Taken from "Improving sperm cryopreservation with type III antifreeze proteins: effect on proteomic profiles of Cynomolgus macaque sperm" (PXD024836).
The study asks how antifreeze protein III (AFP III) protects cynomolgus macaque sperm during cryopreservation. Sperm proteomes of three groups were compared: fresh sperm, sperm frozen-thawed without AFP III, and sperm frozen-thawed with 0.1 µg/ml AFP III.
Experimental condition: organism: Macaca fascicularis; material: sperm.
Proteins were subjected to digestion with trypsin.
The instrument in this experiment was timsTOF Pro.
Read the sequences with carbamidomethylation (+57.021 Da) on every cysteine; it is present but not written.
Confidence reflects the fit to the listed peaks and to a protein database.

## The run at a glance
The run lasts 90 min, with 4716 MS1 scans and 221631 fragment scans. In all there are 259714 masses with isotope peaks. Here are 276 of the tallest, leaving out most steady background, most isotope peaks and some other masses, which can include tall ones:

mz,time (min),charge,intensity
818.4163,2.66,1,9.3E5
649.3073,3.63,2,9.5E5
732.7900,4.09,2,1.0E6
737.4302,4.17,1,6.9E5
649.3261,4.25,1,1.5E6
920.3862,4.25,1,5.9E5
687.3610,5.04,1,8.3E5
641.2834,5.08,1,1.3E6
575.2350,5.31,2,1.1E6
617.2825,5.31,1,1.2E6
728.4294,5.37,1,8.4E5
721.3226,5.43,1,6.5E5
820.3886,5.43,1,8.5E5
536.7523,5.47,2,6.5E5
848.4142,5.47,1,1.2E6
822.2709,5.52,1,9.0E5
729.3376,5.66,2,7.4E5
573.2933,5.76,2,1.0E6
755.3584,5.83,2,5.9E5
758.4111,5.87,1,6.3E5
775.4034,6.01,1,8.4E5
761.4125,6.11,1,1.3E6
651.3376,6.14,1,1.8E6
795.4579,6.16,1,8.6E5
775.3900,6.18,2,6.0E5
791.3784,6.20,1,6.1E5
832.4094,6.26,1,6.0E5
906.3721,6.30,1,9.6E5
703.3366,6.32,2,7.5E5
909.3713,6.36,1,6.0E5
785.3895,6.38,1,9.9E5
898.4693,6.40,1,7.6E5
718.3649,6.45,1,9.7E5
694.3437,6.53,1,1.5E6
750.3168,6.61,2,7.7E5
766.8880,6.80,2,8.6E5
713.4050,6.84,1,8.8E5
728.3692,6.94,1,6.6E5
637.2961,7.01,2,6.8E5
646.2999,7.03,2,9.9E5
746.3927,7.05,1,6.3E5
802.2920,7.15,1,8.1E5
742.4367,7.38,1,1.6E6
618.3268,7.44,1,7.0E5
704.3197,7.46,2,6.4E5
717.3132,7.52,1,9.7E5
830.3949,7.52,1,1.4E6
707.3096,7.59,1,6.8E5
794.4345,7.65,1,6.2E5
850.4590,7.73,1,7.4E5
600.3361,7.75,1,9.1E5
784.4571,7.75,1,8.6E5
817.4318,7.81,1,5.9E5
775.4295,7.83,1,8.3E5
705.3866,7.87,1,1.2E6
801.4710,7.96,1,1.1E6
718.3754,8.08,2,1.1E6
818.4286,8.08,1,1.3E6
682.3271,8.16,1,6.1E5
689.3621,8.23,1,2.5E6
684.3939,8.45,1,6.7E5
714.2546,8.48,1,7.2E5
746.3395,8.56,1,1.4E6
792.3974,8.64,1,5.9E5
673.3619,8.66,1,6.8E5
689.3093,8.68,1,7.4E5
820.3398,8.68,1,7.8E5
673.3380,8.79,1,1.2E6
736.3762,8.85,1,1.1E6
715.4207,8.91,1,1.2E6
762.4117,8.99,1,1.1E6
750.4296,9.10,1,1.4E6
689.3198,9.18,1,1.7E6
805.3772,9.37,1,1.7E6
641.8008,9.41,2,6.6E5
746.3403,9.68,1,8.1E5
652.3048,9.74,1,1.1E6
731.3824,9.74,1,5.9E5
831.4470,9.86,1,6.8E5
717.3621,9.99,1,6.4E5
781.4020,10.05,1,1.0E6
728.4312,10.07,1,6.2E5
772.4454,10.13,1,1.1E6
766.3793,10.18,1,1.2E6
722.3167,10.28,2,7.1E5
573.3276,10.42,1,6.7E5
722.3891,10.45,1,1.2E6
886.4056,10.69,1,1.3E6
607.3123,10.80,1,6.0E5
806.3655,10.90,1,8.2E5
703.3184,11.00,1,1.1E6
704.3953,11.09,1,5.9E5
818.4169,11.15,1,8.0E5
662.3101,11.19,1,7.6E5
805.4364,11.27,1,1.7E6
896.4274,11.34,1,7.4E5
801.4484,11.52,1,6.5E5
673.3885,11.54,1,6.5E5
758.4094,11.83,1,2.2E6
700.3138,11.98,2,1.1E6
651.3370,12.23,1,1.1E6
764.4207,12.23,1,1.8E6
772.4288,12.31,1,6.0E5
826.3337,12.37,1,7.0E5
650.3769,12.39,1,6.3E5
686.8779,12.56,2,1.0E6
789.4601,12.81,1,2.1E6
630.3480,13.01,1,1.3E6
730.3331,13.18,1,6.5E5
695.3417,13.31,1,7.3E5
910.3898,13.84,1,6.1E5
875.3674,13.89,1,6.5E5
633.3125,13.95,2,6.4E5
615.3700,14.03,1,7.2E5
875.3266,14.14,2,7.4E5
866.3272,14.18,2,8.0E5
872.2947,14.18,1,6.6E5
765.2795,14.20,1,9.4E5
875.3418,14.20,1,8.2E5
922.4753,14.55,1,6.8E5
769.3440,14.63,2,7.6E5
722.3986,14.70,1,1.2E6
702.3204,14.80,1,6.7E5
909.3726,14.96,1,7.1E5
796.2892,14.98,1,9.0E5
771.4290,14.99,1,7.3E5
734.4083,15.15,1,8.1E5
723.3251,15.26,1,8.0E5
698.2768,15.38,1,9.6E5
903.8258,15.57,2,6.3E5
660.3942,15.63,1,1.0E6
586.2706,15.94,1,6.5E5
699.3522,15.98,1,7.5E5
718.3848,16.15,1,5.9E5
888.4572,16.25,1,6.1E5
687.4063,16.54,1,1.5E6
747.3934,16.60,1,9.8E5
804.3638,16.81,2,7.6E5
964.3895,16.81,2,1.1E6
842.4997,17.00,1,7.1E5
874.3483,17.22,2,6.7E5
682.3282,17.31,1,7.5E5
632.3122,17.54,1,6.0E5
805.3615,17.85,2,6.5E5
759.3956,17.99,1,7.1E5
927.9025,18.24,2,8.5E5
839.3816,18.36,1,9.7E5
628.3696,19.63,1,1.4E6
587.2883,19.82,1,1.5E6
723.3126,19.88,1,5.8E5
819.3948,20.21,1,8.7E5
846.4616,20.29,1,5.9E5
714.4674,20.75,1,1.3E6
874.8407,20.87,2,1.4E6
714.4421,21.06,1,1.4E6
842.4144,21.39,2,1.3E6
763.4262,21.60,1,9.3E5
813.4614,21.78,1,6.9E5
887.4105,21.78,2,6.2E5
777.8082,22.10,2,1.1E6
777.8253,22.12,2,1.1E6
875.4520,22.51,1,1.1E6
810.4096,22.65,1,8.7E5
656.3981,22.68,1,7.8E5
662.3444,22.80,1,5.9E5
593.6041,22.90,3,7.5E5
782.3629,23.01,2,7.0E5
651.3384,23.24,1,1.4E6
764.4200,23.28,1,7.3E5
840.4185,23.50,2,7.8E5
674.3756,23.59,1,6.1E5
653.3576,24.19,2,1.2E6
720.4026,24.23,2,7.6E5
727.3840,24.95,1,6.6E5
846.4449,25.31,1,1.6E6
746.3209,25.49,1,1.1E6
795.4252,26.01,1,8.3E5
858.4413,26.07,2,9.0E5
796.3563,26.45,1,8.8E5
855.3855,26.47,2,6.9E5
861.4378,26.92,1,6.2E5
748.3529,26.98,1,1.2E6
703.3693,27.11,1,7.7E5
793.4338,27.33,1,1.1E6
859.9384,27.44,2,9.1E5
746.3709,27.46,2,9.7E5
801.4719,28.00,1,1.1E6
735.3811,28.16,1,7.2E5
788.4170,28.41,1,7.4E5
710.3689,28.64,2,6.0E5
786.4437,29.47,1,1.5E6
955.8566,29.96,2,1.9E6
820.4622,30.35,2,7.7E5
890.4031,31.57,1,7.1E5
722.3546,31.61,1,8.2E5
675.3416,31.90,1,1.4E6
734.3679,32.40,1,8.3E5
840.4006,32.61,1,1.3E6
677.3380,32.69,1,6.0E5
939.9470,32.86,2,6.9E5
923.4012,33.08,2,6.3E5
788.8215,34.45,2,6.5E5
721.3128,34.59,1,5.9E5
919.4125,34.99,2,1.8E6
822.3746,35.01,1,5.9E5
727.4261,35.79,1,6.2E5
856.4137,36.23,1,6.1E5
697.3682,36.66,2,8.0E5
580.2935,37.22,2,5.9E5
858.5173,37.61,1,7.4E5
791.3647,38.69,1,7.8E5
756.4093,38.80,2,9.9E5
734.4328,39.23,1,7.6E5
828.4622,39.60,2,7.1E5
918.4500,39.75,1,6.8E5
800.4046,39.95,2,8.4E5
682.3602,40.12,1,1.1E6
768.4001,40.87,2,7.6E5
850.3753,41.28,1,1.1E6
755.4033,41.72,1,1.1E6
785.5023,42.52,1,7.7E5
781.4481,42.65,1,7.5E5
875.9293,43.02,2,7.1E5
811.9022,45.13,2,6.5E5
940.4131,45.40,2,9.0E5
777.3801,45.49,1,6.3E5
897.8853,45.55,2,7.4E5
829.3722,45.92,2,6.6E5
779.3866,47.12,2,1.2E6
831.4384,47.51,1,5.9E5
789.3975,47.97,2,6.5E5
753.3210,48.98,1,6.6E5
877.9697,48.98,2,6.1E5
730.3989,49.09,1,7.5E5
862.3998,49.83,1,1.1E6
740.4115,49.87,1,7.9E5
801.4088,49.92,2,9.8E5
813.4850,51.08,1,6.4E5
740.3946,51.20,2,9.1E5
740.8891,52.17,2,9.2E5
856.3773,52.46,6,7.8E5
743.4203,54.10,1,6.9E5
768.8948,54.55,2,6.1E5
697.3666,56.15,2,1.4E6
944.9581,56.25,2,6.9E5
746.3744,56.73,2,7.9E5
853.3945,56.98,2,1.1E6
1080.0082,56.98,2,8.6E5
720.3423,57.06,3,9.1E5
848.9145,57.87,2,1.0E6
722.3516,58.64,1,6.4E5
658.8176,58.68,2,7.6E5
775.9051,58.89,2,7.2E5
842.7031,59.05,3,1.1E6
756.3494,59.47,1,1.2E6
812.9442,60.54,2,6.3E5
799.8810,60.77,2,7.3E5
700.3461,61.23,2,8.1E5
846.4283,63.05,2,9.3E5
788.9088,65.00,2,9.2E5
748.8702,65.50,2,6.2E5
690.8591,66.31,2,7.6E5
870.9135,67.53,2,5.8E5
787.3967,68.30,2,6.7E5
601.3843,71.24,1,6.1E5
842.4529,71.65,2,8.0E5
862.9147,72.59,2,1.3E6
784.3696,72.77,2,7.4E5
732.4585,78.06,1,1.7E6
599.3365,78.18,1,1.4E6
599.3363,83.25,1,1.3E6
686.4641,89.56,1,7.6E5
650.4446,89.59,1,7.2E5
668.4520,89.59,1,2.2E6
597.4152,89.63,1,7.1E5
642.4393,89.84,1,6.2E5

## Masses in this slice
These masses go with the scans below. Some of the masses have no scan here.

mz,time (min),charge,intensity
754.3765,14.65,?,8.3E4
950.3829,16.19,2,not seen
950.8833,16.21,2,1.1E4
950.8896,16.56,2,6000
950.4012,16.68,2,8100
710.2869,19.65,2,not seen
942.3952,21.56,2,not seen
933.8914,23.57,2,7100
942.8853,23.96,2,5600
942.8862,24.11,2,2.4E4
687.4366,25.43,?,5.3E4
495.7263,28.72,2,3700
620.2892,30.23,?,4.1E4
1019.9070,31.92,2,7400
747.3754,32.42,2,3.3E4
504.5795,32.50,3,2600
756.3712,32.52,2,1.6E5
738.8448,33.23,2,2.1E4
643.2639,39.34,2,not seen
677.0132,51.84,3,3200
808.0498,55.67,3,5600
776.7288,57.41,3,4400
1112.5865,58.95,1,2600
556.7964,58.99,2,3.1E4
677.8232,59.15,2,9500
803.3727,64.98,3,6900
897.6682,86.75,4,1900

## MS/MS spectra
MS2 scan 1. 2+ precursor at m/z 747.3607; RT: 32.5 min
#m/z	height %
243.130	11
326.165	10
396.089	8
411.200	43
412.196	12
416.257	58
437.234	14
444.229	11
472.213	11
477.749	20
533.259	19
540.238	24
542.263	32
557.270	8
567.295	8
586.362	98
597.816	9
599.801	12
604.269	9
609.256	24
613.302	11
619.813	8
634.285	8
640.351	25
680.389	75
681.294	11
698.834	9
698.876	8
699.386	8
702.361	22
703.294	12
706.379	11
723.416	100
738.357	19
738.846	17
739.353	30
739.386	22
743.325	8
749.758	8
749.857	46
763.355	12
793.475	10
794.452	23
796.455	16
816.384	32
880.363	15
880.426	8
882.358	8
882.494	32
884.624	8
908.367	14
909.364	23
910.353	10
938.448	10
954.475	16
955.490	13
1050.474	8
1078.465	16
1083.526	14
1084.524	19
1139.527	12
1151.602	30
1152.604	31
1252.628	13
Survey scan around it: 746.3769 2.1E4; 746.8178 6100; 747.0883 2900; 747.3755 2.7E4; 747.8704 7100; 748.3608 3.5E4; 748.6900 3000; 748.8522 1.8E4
Sequence: [-18.0106]-EWIECAHGIGAIR 70%
Identified fragments:
723.416	y7
586.362	y6
416.257	y4
411.200	b3
542.263	y10^2+
540.238	b4
794.452	y8
477.749	y9^2+
738.357	parent-H2O^2+
533.259	y10-H2O^2+
738.846	parent-NH3^2+
1078.465	b9
954.475	y9
880.363	a7
1083.526	y10
908.367	b7
1050.474	a9

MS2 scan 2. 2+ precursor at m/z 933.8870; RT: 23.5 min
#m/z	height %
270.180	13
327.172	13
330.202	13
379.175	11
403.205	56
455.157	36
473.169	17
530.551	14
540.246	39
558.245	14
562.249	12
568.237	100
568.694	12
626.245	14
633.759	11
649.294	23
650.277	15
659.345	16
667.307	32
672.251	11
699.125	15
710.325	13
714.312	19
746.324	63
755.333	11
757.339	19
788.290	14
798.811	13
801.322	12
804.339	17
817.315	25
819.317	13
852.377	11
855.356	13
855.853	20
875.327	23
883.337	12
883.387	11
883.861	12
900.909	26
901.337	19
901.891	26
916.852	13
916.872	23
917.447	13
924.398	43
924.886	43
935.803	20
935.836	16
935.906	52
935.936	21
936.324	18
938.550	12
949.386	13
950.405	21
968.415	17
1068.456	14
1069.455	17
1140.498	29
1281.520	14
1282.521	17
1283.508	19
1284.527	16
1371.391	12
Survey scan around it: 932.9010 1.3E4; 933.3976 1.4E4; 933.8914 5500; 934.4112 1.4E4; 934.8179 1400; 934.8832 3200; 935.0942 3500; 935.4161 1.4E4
Sequence: EMDPICATN[-17.0265]GQTYNNR 25%
Identified fragments:
568.237	b5-H2O
746.324	y13^2+
403.205	y3
924.886	parent-H2O^2+
455.157	b4-H2O
667.307	y5
817.315	b7
649.294	y5-H2O
1283.508	b12-H2O
1282.521	y11 iso1
473.169	b4
650.277	y5-NH3
1281.520	y11
949.386	y8
852.377	y7

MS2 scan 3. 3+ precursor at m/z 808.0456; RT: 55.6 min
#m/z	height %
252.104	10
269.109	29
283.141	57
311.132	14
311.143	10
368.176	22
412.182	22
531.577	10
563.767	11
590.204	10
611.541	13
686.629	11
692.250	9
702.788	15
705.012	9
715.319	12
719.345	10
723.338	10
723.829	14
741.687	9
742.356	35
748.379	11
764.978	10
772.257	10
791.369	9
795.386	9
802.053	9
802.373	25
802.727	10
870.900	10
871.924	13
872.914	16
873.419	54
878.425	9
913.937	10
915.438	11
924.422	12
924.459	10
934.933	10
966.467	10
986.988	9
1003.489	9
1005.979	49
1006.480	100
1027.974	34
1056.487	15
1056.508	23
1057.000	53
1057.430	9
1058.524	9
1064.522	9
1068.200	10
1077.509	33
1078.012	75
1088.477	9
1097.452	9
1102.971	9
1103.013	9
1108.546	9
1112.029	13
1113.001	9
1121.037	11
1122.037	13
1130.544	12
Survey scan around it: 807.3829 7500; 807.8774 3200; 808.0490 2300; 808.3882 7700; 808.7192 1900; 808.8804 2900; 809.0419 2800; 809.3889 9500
Sequence: YFTPAEVAQHNRPEDLWVSY 80%
Identified fragments:
1006.480	y17^2+ iso1
1078.012	b18^2+ iso1
283.141	a2
1005.979	y17^2+
1027.974	b17^2+
1077.509	b18^2+
269.109	y2
802.373	parent-NH3^3+
1056.508	y18^2+
368.176	y3
412.182	b3
1112.029	b19-H2O^2+
563.767	b10-H2O^2+
1121.037	b19^2+
934.933	b16^2+
311.143	b2
802.053	parent-H2O^3+
878.425	b15^2+

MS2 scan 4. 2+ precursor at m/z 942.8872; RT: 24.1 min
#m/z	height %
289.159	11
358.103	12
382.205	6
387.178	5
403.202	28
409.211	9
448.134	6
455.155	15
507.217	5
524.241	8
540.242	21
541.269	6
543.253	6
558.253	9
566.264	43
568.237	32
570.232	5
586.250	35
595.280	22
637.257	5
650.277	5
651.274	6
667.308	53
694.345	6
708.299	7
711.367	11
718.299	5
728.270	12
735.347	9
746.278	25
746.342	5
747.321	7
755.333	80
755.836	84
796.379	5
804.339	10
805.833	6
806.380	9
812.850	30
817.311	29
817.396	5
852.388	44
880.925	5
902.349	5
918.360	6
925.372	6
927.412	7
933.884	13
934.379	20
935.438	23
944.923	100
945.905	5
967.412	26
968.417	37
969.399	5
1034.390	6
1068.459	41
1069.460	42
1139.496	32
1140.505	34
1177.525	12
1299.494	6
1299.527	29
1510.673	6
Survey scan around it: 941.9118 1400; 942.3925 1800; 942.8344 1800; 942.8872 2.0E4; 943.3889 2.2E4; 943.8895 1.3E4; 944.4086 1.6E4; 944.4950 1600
Sequence: EMDPICATN[+0.9840]GQTYNNR 99%
Identified fragments:
755.836	y13^2+ iso1
755.333	y13^2+
667.308	y5
852.388	y7
566.264	y4
1069.460	y9 iso1
1068.459	y9
586.250	b5
1140.505	y10 iso1
1139.496	y10
568.237	b5-H2O
812.850	y14^2+
1299.527	y11
817.311	b7
403.202	y3
967.412	y8
746.278	b6
934.379	parent-NH3^2+
455.155	b4-H2O
933.884	parent-H2O^2+
728.270	b6-H2O
358.103	b3-H2O
289.159	y2
804.339	y14-NH3^2+
558.253	a5
543.253	int. PICAT
918.360	b8
507.217	int. QTYN

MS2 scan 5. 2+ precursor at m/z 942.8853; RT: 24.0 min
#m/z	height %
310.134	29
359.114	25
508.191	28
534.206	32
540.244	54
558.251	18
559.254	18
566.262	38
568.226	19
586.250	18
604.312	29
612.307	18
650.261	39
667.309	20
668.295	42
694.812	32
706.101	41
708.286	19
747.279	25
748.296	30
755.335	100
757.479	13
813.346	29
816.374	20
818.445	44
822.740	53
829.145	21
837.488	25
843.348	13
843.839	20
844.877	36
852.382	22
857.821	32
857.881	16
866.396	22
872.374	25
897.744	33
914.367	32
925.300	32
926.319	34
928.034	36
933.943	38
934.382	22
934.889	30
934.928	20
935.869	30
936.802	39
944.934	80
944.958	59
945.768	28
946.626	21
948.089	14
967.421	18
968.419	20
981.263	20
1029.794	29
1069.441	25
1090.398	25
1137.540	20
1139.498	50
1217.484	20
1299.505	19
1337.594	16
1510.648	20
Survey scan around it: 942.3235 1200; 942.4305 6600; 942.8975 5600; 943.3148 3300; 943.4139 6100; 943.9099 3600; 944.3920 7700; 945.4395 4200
The same precursor as scan 4 and at about the same time. The peaks in common include scan 4's b5, y4, y5, y7, y8, y10, y11 and y13^2+.
Sequence: EMDPICATN[+0.9840]GQTYNNR 98%
Identified fragments:
755.335	y13^2+
1139.498	y10
650.261	y11^2+
566.262	y4
934.889	parent-NH3^2+ iso1
1090.398	b10
852.382	y7
934.382	parent-NH3^2+
968.419	y8 iso1
667.309	y5
1299.505	y11
586.250	b5
967.421	y8
558.251	a5

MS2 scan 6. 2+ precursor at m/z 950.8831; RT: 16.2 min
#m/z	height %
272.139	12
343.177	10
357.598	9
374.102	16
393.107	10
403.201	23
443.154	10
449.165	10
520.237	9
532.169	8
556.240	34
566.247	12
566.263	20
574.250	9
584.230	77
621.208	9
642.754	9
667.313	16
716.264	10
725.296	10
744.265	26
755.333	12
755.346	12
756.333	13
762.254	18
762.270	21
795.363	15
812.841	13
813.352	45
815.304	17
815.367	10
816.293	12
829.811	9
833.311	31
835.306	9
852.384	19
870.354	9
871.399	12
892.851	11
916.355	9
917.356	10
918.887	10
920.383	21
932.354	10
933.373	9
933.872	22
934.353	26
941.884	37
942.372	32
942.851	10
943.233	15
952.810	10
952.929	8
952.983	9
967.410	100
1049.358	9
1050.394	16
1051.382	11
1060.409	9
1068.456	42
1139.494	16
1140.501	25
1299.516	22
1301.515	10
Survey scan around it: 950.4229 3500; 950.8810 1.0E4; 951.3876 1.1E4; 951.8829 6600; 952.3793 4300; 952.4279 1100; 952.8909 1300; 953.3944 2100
Compared with scan 4, this peptide measures about 15.99 Da heavier. The peaks in common include scan 4's y5, y7, y8, y9, y10, y11, y13^2+ and y14^2+. Moved by the same mass: that scan's b6 to 762.270, b7 to 833.311, b8 to 934.353.
Sequence: EM[+15.9949]DPICATN[+0.9840]GQTYNNR 99%
Identified fragments:
967.410	y8
584.230	b5-H2O
1068.456	y9
941.884	parent-H2O^2+
942.372	parent-NH3^2+
833.311	b7
744.265	b6-H2O
934.353	b8
403.201	y3
1299.516	y11
762.270	b6
566.263	y4
852.384	y7
815.304	b7-H2O
667.313	y5
374.102	b3-H2O
1139.494	y10
795.363	y6
812.841	y14^2+
755.333	y13^2+
917.356	b8-H2O iso1
918.887	parent-CH4SO^2+
870.354	b8-CH4SO
916.355	b8-H2O

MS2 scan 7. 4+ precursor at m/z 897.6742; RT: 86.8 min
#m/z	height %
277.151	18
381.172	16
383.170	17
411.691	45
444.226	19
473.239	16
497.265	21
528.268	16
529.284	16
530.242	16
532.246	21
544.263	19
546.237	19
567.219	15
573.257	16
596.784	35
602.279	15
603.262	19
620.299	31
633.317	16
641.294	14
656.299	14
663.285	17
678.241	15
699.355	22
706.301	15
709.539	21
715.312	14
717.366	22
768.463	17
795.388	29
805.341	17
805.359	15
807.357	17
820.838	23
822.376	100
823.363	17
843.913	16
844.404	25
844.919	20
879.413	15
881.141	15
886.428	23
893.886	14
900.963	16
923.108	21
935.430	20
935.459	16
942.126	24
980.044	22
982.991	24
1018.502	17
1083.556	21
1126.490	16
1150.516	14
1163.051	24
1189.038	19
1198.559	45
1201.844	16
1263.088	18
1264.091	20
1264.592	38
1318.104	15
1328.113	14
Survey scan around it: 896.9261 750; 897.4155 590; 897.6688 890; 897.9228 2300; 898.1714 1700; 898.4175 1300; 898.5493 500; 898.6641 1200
Sequence: FQSSAVMALQEACEAYLVGLFEDTN[+0.9840]LCAIHAK 75%
Identified fragments:
822.376	b8
1198.559	y21^2+
620.299	b6
795.388	y14^2+
982.991	y17^2+
1163.051	y20^2+
699.355	y6
844.919	y15^2+
444.226	int. MALQ
603.262	b6-NH3
1263.088	y22^2+
1018.502	y18^2+
935.459	b9
602.279	b6-H2O
805.359	b8-NH3
1318.104	y23-H2O^2+

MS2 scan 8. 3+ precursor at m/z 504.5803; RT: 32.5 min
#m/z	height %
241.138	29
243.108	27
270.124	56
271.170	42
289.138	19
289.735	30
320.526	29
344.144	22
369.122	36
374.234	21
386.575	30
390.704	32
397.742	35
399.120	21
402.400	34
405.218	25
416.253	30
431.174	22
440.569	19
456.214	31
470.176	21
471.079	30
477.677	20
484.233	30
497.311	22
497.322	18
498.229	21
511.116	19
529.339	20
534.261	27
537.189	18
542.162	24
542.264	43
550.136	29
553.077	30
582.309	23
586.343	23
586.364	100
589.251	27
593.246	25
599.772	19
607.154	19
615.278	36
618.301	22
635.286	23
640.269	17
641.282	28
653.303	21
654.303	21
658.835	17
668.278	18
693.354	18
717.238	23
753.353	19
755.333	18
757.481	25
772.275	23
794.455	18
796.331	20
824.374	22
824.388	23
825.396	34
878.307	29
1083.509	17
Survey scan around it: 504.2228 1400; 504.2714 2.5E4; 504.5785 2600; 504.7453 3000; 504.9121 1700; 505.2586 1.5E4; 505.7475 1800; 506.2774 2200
Sequence: EWIECAHGIGAIR 90%
Identified fragments:
586.364	y6
542.264	y10^2+
271.170	y2-NH3
397.742	y8^2+
416.253	y4
529.339	y5
794.455	y8
1083.509	y10

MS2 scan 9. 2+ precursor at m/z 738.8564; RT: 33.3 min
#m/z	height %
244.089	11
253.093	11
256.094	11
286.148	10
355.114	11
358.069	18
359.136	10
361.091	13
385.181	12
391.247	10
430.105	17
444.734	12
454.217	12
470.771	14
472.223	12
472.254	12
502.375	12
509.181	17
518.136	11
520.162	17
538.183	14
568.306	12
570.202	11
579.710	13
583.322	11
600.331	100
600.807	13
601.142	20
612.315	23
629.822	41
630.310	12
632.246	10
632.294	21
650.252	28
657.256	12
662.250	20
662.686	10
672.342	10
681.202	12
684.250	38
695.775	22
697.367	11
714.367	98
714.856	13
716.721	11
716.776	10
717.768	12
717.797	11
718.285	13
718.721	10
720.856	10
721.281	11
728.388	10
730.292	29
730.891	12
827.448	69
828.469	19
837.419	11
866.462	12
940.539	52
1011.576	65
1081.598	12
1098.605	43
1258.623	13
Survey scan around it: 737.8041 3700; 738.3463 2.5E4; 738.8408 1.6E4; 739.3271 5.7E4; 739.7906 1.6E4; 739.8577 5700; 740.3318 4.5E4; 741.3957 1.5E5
Sequence: MSCSALLNPNLEK 99%
Identified fragments:
600.331	y5
714.367	y6
827.448	y7
1011.576	y9
940.539	y8
1098.605	y10
629.822	y11^2+
650.252	b6
470.771	y8^2+
361.091	b3-H2O
1258.623	y11
1081.598	y10-NH3
632.246	b6-H2O

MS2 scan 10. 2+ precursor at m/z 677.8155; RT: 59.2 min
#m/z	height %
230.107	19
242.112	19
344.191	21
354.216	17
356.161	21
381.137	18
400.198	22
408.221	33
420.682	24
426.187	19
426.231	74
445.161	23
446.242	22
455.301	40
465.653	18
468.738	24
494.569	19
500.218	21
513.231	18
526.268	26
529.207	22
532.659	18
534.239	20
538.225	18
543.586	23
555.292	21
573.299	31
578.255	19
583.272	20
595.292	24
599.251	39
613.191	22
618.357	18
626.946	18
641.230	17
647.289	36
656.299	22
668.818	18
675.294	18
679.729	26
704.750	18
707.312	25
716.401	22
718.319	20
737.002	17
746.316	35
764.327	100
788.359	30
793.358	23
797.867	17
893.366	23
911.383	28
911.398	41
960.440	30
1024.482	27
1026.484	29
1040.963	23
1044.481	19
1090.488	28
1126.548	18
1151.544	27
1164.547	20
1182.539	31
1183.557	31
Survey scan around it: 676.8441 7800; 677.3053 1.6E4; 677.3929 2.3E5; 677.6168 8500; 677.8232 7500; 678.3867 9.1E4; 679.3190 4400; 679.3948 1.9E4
Sequence: TAGTLFGEGFHAF 99%
Identified fragments:
764.327	y7
426.231	b5-H2O
911.398	y8
746.316	y7-H2O
1182.539	y11
573.299	b6-H2O
1024.482	y9
707.312	y6
595.292	b12^2+
1164.547	y11-H2O
230.107	b3
668.818	parent-H2O^2+

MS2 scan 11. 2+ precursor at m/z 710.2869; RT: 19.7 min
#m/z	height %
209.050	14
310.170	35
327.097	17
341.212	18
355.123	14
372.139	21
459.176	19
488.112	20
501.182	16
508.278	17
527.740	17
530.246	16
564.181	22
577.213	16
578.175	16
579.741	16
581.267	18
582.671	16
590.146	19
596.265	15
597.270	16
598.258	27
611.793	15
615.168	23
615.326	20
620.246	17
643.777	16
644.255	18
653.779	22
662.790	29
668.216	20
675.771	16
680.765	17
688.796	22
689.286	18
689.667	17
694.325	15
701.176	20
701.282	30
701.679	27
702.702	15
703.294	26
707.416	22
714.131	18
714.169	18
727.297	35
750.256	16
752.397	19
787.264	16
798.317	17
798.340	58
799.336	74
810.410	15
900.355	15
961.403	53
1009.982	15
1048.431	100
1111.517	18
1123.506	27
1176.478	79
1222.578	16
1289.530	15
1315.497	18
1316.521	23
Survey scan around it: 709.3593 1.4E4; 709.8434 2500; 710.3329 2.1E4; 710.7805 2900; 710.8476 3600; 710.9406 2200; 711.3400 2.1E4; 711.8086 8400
Sequence: NEQSYAEYMER 99%
Identified fragments:
1048.431	y8
1176.478	y9
798.340	y6
961.403	y7
727.297	y5
701.282	parent-H2O^2+
598.258	y4
459.176	b4
644.255	y10-H2O^2+
579.741	y9-H2O^2+
355.123	b3-NH3

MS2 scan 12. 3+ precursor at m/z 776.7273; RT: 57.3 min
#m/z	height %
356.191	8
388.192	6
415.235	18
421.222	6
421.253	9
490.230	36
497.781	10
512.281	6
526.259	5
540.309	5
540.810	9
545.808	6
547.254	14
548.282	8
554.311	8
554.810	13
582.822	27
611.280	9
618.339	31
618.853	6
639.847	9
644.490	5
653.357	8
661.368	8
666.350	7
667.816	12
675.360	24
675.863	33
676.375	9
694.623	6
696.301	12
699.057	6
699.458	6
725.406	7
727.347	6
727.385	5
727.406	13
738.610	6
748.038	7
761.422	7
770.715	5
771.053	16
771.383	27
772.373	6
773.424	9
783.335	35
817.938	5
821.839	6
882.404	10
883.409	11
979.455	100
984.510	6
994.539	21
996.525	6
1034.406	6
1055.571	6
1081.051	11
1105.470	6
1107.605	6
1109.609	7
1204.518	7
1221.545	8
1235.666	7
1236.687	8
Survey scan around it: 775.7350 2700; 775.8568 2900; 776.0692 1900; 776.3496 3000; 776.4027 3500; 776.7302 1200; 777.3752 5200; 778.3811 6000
Sequence: APPRPQLSFLGANPVSCDFVR 90%
Identified fragments:
979.455	y8
490.230	y8^2+
783.335	y6
675.863	b13^2+ iso1
618.339	b12^2+
771.383	parent-NH3^3+ iso1
582.822	b11^2+
675.360	b13^2+
994.539	b9
415.235	b8-H2O^2+
771.053	parent-NH3^3+
547.254	y9^2+
667.816	y12^2+
696.301	y5
883.409	y7 iso1
882.404	y7
421.253	y3
611.280	y11^2+
773.424	b15^2+
1221.545	y11
554.311	b10^2+
356.191	int. LGAN
1235.666	b12
1204.518	y11-NH3
666.350	b13-H2O^2+
1107.605	b10
545.808	b10-NH3^2+
770.715	parent-H2O^3+

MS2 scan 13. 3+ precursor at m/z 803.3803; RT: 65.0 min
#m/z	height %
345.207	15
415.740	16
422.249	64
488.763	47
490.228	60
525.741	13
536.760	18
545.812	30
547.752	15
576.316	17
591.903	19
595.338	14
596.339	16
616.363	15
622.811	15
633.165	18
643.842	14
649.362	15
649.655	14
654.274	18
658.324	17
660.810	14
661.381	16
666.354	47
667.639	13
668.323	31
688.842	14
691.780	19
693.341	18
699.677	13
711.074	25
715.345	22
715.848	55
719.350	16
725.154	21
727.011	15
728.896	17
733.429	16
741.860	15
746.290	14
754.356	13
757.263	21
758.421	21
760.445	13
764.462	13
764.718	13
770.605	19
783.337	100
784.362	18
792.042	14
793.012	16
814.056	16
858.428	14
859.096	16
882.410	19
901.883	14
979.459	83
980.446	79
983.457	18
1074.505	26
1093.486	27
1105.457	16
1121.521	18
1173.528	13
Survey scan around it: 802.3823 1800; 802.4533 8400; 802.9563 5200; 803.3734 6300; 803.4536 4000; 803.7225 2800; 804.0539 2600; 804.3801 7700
Against scan 12, the neutral mass is about 79.96 Da heavier. Shared peaks include scan 12's y6, y7, y8 and y8^2+. Shifted by that mass, divided by the ion's charge: scan 12's b9 to 1074.505, b11^2+ to 622.811, b12^2+ to 658.324, b13^2+ to 715.345.
Sequence: APPRPQLS[+79.9663]FLGANPVSCDFVR 85%
Identified fragments:
783.337	y6
979.459	y8
422.249	b4
490.228	y8^2+
488.763	b9-H3PO4^2+
666.354	b13-H3PO4^2+
1093.486	y9
1074.505	b9
715.345	b13^2+
882.410	y7
658.324	b12^2+
622.811	b11^2+
760.445	b7

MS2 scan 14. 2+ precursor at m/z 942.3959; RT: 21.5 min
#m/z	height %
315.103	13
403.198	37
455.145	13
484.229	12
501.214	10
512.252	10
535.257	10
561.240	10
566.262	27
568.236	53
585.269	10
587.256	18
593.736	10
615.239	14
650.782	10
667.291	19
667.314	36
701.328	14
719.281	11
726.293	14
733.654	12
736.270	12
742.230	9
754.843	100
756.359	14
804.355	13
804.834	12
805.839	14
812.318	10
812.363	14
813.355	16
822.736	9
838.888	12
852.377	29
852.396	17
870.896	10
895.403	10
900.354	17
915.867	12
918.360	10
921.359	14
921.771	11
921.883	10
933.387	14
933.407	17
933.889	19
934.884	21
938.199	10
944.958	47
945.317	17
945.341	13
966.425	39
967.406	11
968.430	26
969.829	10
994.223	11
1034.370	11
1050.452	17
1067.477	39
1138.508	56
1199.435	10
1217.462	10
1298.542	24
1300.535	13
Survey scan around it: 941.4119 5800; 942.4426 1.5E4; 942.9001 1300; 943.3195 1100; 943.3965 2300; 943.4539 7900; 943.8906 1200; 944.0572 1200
Relative to scan 5, the neutral mass is about 0.98 Da lighter. Shared peaks include that scan's y4, y5 and y7. Moved by the same mass, divided by the ion's charge: that scan's y8 to 966.425, y10 to 1138.508, y11 to 1298.542, y13^2+ to 754.843.
Sequence: EMDPICATNGQTYNNR 99%
Identified fragments:
754.843	y13^2+
1138.508	y10
568.236	b5-H2O
1067.477	y9
966.425	y8
403.198	y3
667.314	y5
566.262	y4
1298.542	y11
933.889	parent-NH3^2+
900.354	b8-H2O
933.407	parent-H2O^2+
852.396	y7
1050.452	y9-NH3
812.363	y14^2+
1300.535	b12-H2O
1217.462	b11
561.240	y10-NH3^2+
918.360	b8

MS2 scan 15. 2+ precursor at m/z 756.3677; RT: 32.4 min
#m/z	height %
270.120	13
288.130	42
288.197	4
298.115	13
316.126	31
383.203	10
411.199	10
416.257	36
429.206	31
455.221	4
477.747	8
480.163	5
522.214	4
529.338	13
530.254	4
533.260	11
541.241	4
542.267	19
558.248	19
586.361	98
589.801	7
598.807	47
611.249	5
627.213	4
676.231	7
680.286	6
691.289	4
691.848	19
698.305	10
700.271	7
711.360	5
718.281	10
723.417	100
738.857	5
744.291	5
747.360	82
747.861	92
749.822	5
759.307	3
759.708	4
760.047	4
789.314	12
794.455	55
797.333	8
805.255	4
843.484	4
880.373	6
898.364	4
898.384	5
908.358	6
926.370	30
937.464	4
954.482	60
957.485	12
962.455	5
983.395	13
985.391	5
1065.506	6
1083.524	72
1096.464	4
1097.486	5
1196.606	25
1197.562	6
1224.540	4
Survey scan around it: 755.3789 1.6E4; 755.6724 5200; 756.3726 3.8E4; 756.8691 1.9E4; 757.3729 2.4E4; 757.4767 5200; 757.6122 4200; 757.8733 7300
Same neutral mass as scan 8, at another charge and at about the same time. The peaks in common include scan 8's y4, y5, y6, y8, y10 and y10^2+.
Sequence: EWIECAHGIGAIR 99%
Identified fragments:
723.417	y7
586.361	y6
747.861	parent-NH3^2+
747.360	parent-H2O^2+
1083.524	y10
954.482	y9
794.455	y8
598.807	y11^2+
288.130	a2
416.257	y4
316.126	b2
429.206	b3
926.370	b7
1196.606	y11
691.848	y12^2+
558.248	b4
542.267	y10^2+
529.338	y5
298.115	b2-H2O
983.395	b8
789.314	b6
533.260	y10-H2O^2+
411.199	b3-H2O
718.281	b5
477.747	y9^2+
589.801	y11-H2O^2+
700.271	b5-H2O
1065.506	y10-H2O
908.358	b7-H2O
1224.540	b11
288.197	y2
1096.464	b9
937.464	y9-NH3
530.254	a4

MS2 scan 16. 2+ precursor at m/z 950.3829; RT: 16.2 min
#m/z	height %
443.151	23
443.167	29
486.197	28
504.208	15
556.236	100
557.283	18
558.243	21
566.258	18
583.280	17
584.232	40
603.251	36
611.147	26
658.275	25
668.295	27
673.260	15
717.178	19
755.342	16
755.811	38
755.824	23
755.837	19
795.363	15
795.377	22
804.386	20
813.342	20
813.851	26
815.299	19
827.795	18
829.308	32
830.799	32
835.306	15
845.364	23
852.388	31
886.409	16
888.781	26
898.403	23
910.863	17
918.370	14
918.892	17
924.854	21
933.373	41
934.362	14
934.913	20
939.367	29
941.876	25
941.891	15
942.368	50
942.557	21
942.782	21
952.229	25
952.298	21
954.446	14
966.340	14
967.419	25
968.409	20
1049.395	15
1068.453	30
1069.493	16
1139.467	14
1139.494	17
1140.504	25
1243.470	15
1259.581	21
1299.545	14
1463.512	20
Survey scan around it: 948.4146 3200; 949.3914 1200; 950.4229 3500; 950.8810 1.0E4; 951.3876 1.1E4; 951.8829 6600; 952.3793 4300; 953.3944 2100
Compared with scan 6, the neutral mass is about 1.00 Da lighter. Shared peaks include scan 6's b8, y4, y6 and y7.
Sequence: EM[+15.9949]DPICATNGQTYNNR 90%
Identified fragments:
584.232	b5-H2O
852.388	y7
795.377	y6
815.299	b7-H2O
566.258	y4
941.891	parent-NH3^2+
934.362	b8

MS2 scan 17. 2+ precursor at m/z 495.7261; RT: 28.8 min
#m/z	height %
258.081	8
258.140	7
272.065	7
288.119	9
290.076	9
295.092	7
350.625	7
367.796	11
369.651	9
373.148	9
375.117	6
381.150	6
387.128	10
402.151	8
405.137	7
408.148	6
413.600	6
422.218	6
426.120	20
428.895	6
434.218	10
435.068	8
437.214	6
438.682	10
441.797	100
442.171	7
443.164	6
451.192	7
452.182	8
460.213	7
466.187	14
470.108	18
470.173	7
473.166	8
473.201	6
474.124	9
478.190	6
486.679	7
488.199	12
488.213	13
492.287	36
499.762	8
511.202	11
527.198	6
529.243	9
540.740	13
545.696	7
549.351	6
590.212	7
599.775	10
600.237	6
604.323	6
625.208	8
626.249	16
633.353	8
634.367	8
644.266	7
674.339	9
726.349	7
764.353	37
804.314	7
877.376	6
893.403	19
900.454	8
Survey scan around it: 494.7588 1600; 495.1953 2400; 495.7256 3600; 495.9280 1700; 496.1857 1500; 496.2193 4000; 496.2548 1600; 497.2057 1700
Sequence: PECGLSAEK 99%
Identified fragments:
764.353	y7
893.403	y8
626.249	b6-H2O
434.218	y4
387.128	b3
438.682	y8-NH3^2+
644.266	b6
258.140	y2-H2O
604.323	y6

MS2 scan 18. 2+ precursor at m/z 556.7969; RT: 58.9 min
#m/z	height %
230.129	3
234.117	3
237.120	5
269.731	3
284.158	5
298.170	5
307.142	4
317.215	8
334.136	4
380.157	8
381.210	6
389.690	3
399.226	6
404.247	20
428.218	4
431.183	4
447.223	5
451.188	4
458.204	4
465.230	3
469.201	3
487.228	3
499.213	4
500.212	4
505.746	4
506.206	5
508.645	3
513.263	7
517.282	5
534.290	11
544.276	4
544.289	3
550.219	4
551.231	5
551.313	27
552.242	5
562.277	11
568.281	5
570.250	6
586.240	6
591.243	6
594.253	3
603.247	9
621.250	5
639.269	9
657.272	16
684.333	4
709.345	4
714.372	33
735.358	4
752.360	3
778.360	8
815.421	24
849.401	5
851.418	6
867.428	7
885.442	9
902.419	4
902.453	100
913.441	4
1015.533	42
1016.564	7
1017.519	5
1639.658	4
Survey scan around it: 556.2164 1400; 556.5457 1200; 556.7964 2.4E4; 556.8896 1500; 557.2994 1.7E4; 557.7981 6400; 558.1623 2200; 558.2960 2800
Sequence: PLSTYFSAVK 90%; PISTYFSAVK 10%
I/L variants: identical fragment masses.
Identified fragments (best match):
902.453	y8
1015.533	y9
714.372	y6
551.313	y5
815.421	y7
404.247	y4
534.290	y5-NH3
562.277	b5
885.442	y8-NH3
317.215	y3
778.360	b7-H2O
867.428	b8
399.226	b4
381.210	b4-H2O
849.401	b8-H2O
298.170	b3
709.345	b6
499.213	int. STYF
544.276	b5-H2O
465.230	int. LSTY
469.201	int. YFSA

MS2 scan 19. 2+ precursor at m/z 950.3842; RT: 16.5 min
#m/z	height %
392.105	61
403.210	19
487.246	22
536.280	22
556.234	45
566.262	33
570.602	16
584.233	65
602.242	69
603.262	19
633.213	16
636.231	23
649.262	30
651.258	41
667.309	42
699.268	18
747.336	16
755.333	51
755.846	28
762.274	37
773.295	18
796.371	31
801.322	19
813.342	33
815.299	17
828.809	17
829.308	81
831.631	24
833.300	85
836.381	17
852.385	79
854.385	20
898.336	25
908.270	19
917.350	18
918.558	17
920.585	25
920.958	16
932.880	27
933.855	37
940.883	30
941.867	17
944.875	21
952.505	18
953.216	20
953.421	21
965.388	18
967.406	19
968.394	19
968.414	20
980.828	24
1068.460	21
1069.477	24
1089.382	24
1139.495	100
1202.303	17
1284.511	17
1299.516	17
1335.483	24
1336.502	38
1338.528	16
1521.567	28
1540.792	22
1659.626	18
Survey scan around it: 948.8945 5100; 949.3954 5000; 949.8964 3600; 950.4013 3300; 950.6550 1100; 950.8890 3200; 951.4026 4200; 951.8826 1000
Relative to scan 6, the neutral mass is about 1.00 Da lighter. Recurring here: scan 6's b6, b7, y4, y5 and y7.
Sequence: EM[+15.9949]DPICATNGQTYNNR 90%
Identified fragments:
833.300	b7
852.385	y7
602.242	b5
584.233	b5-H2O
392.105	b3
667.309	y5
762.274	b6
566.262	y4
815.299	b7-H2O
941.867	parent-NH3^2+

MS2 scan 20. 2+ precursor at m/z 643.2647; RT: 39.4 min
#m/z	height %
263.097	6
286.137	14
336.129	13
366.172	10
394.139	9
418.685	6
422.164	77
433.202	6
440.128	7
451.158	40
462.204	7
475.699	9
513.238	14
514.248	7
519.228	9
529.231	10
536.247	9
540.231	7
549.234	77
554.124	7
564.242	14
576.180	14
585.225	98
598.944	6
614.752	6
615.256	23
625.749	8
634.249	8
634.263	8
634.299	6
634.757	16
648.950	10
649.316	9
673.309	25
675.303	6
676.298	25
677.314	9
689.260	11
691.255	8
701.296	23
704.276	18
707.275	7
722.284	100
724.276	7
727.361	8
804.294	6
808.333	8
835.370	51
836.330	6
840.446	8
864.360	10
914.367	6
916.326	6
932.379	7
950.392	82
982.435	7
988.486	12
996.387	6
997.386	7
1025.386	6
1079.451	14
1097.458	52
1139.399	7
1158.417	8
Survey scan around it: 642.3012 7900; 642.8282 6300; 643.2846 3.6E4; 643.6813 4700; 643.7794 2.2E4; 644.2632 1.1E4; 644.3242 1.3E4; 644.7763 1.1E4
Sequence: GMFDLHYCDK 99%
Identified fragments:
722.284	y5
585.225	y4
950.392	y7
549.234	y8^2+
422.164	y3
1097.458	y8
835.370	y6
451.158	b4
701.296	b6
704.276	y5-H2O
564.242	b5
576.180	int. HYCD
1079.451	y8-H2O
513.238	int. FDLH
336.129	b3
529.231	int. DLHY
864.360	b7
366.172	int. DLH
394.139	int. MFD
475.699	y7^2+
536.247	a5
634.263	parent-H2O^2+
540.231	y8-H2O^2+
932.379	y7-H2O
263.097	int. FD
614.752	y9^2+

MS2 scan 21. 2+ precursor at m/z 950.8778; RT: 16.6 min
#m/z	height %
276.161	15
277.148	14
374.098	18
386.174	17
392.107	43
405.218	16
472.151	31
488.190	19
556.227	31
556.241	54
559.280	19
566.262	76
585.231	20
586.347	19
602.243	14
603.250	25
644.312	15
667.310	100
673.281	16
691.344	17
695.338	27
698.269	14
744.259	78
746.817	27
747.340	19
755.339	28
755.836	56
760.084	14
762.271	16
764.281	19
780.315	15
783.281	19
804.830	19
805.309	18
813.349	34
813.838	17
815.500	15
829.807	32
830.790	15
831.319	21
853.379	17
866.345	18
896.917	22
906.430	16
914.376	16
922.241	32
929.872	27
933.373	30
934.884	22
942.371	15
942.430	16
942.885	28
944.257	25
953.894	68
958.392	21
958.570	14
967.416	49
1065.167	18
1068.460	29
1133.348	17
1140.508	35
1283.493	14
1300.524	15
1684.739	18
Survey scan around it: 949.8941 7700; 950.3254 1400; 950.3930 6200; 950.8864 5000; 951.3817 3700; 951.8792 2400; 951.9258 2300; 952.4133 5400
The same precursor as scan 6 and at about the same time. A modification may sit on another residue here, which would move the fragments between the two sites. The peaks in common include that scan's b6, y4, y5, y8, y9 and y13^2+.
Sequence: EM[+15.9949]DPICATNGQ[+0.9840]TYNNR 55%; EM[+15.9949]DPICATN[+0.9840]GQTYNNR 40%
Localization is not certain.
Identified fragments (best match):
667.310	y5
744.259	b6-H2O
566.262	y4
967.416	y8
392.107	b3
1068.460	y9
755.339	y13^2+
746.817	y13-NH3^2+
374.098	b3-H2O
386.174	y3-NH3
853.379	y7
762.271	b6
942.371	parent-NH3^2+
602.243	b5

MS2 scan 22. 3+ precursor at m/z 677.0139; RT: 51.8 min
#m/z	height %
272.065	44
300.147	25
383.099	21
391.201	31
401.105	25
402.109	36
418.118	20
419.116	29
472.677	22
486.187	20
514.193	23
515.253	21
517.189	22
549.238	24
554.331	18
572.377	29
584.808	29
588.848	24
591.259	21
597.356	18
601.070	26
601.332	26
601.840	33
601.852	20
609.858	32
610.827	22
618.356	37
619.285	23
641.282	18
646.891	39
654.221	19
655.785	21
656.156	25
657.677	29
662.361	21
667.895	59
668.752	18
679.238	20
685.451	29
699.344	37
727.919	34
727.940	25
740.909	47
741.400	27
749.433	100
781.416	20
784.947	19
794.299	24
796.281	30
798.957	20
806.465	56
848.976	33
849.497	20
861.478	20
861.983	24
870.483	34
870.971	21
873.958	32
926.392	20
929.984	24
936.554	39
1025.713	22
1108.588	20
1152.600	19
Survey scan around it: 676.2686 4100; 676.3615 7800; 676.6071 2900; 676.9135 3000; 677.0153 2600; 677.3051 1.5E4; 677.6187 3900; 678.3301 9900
Sequence: ECELYVQK[+43.0058]HNIQALLK 90%
Identified fragments:
749.433	y12^2+
667.895	y11^2+
740.909	y12-NH3^2+
272.065	b2-H2O
936.554	y8
618.356	y10^2+
870.483	y14^2+
609.858	y10-NH3^2+
419.116	b3
572.377	y5
685.451	y6
401.105	b3-H2O
861.983	y14-NH3^2+
514.193	b4-H2O
861.478	y14-H2O^2+
554.331	y9^2+

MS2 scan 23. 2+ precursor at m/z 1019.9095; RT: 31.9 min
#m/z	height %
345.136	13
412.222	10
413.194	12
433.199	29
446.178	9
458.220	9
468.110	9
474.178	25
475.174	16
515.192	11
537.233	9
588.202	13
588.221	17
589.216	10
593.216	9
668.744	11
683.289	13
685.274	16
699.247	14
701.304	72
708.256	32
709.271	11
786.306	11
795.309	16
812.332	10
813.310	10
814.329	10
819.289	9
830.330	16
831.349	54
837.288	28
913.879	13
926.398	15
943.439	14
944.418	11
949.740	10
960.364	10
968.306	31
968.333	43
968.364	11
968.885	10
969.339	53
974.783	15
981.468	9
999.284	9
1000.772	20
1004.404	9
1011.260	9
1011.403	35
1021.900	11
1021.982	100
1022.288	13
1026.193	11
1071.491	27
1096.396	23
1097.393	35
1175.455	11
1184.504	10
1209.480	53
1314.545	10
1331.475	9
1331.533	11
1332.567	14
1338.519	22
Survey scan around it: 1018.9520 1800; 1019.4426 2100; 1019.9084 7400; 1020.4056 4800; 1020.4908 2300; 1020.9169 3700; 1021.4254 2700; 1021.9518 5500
Sequence: NTEENLELQMEDCEER 99%
Identified fragments:
701.304	b6
1209.480	y9
968.333	y7
1011.403	parent-NH3^2+
708.256	y5
433.199	y3
837.288	y6
1071.491	b9
474.178	b4
1096.396	y8
1338.519	y10
588.221	b5
926.398	b8-NH3
943.439	b8
683.289	b6-H2O
345.136	b3
812.332	b7-H2O
1314.545	b11-NH3
1184.504	b10-H2O
813.310	b7-NH3
819.289	y6-H2O

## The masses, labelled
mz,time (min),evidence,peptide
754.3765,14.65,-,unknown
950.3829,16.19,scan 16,EM[+15.9949]DPICATNGQTYNNR
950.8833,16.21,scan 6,EM[+15.9949]DPICATN[+0.9840]GQTYNNR
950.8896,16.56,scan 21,EM[+15.9949]DPICATNGQ[+0.9840]TYNNR (site uncertain)
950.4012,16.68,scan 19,EM[+15.9949]DPICATNGQTYNNR
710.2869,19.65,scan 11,NEQSYAEYMER
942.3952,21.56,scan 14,EMDPICATNGQTYNNR
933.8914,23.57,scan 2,EMDPICATN[-17.0265]GQTYNNR (only a guess)
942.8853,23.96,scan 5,EMDPICATN[+0.9840]GQTYNNR
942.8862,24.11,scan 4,EMDPICATN[+0.9840]GQTYNNR
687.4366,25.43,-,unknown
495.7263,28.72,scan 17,PECGLSAEK
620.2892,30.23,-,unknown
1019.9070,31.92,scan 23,NTEENLELQMEDCEER
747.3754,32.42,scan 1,[-18.0106]-EWIECAHGIGAIR (uncertain)
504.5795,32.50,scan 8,EWIECAHGIGAIR
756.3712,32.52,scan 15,EWIECAHGIGAIR
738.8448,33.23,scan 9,MSCSALLNPNLEK
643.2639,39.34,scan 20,GMFDLHYCDK
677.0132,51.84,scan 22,ECELYVQK[+43.0058]HNIQALLK
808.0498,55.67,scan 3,YFTPAEVAQHNRPEDLWVSY (uncertain)
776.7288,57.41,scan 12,APPRPQLSFLGANPVSCDFVR
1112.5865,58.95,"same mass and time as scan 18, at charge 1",PLSTYFSAVK
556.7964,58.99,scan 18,PLSTYFSAVK
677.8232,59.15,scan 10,TAGTLFGEGFHAF
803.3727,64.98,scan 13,APPRPQLS[+79.9663]FLGANPVSCDFVR
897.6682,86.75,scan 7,FQSSAVMALQEACEAYLVGLFEDTN[+0.9840]LCAIHAK (uncertain)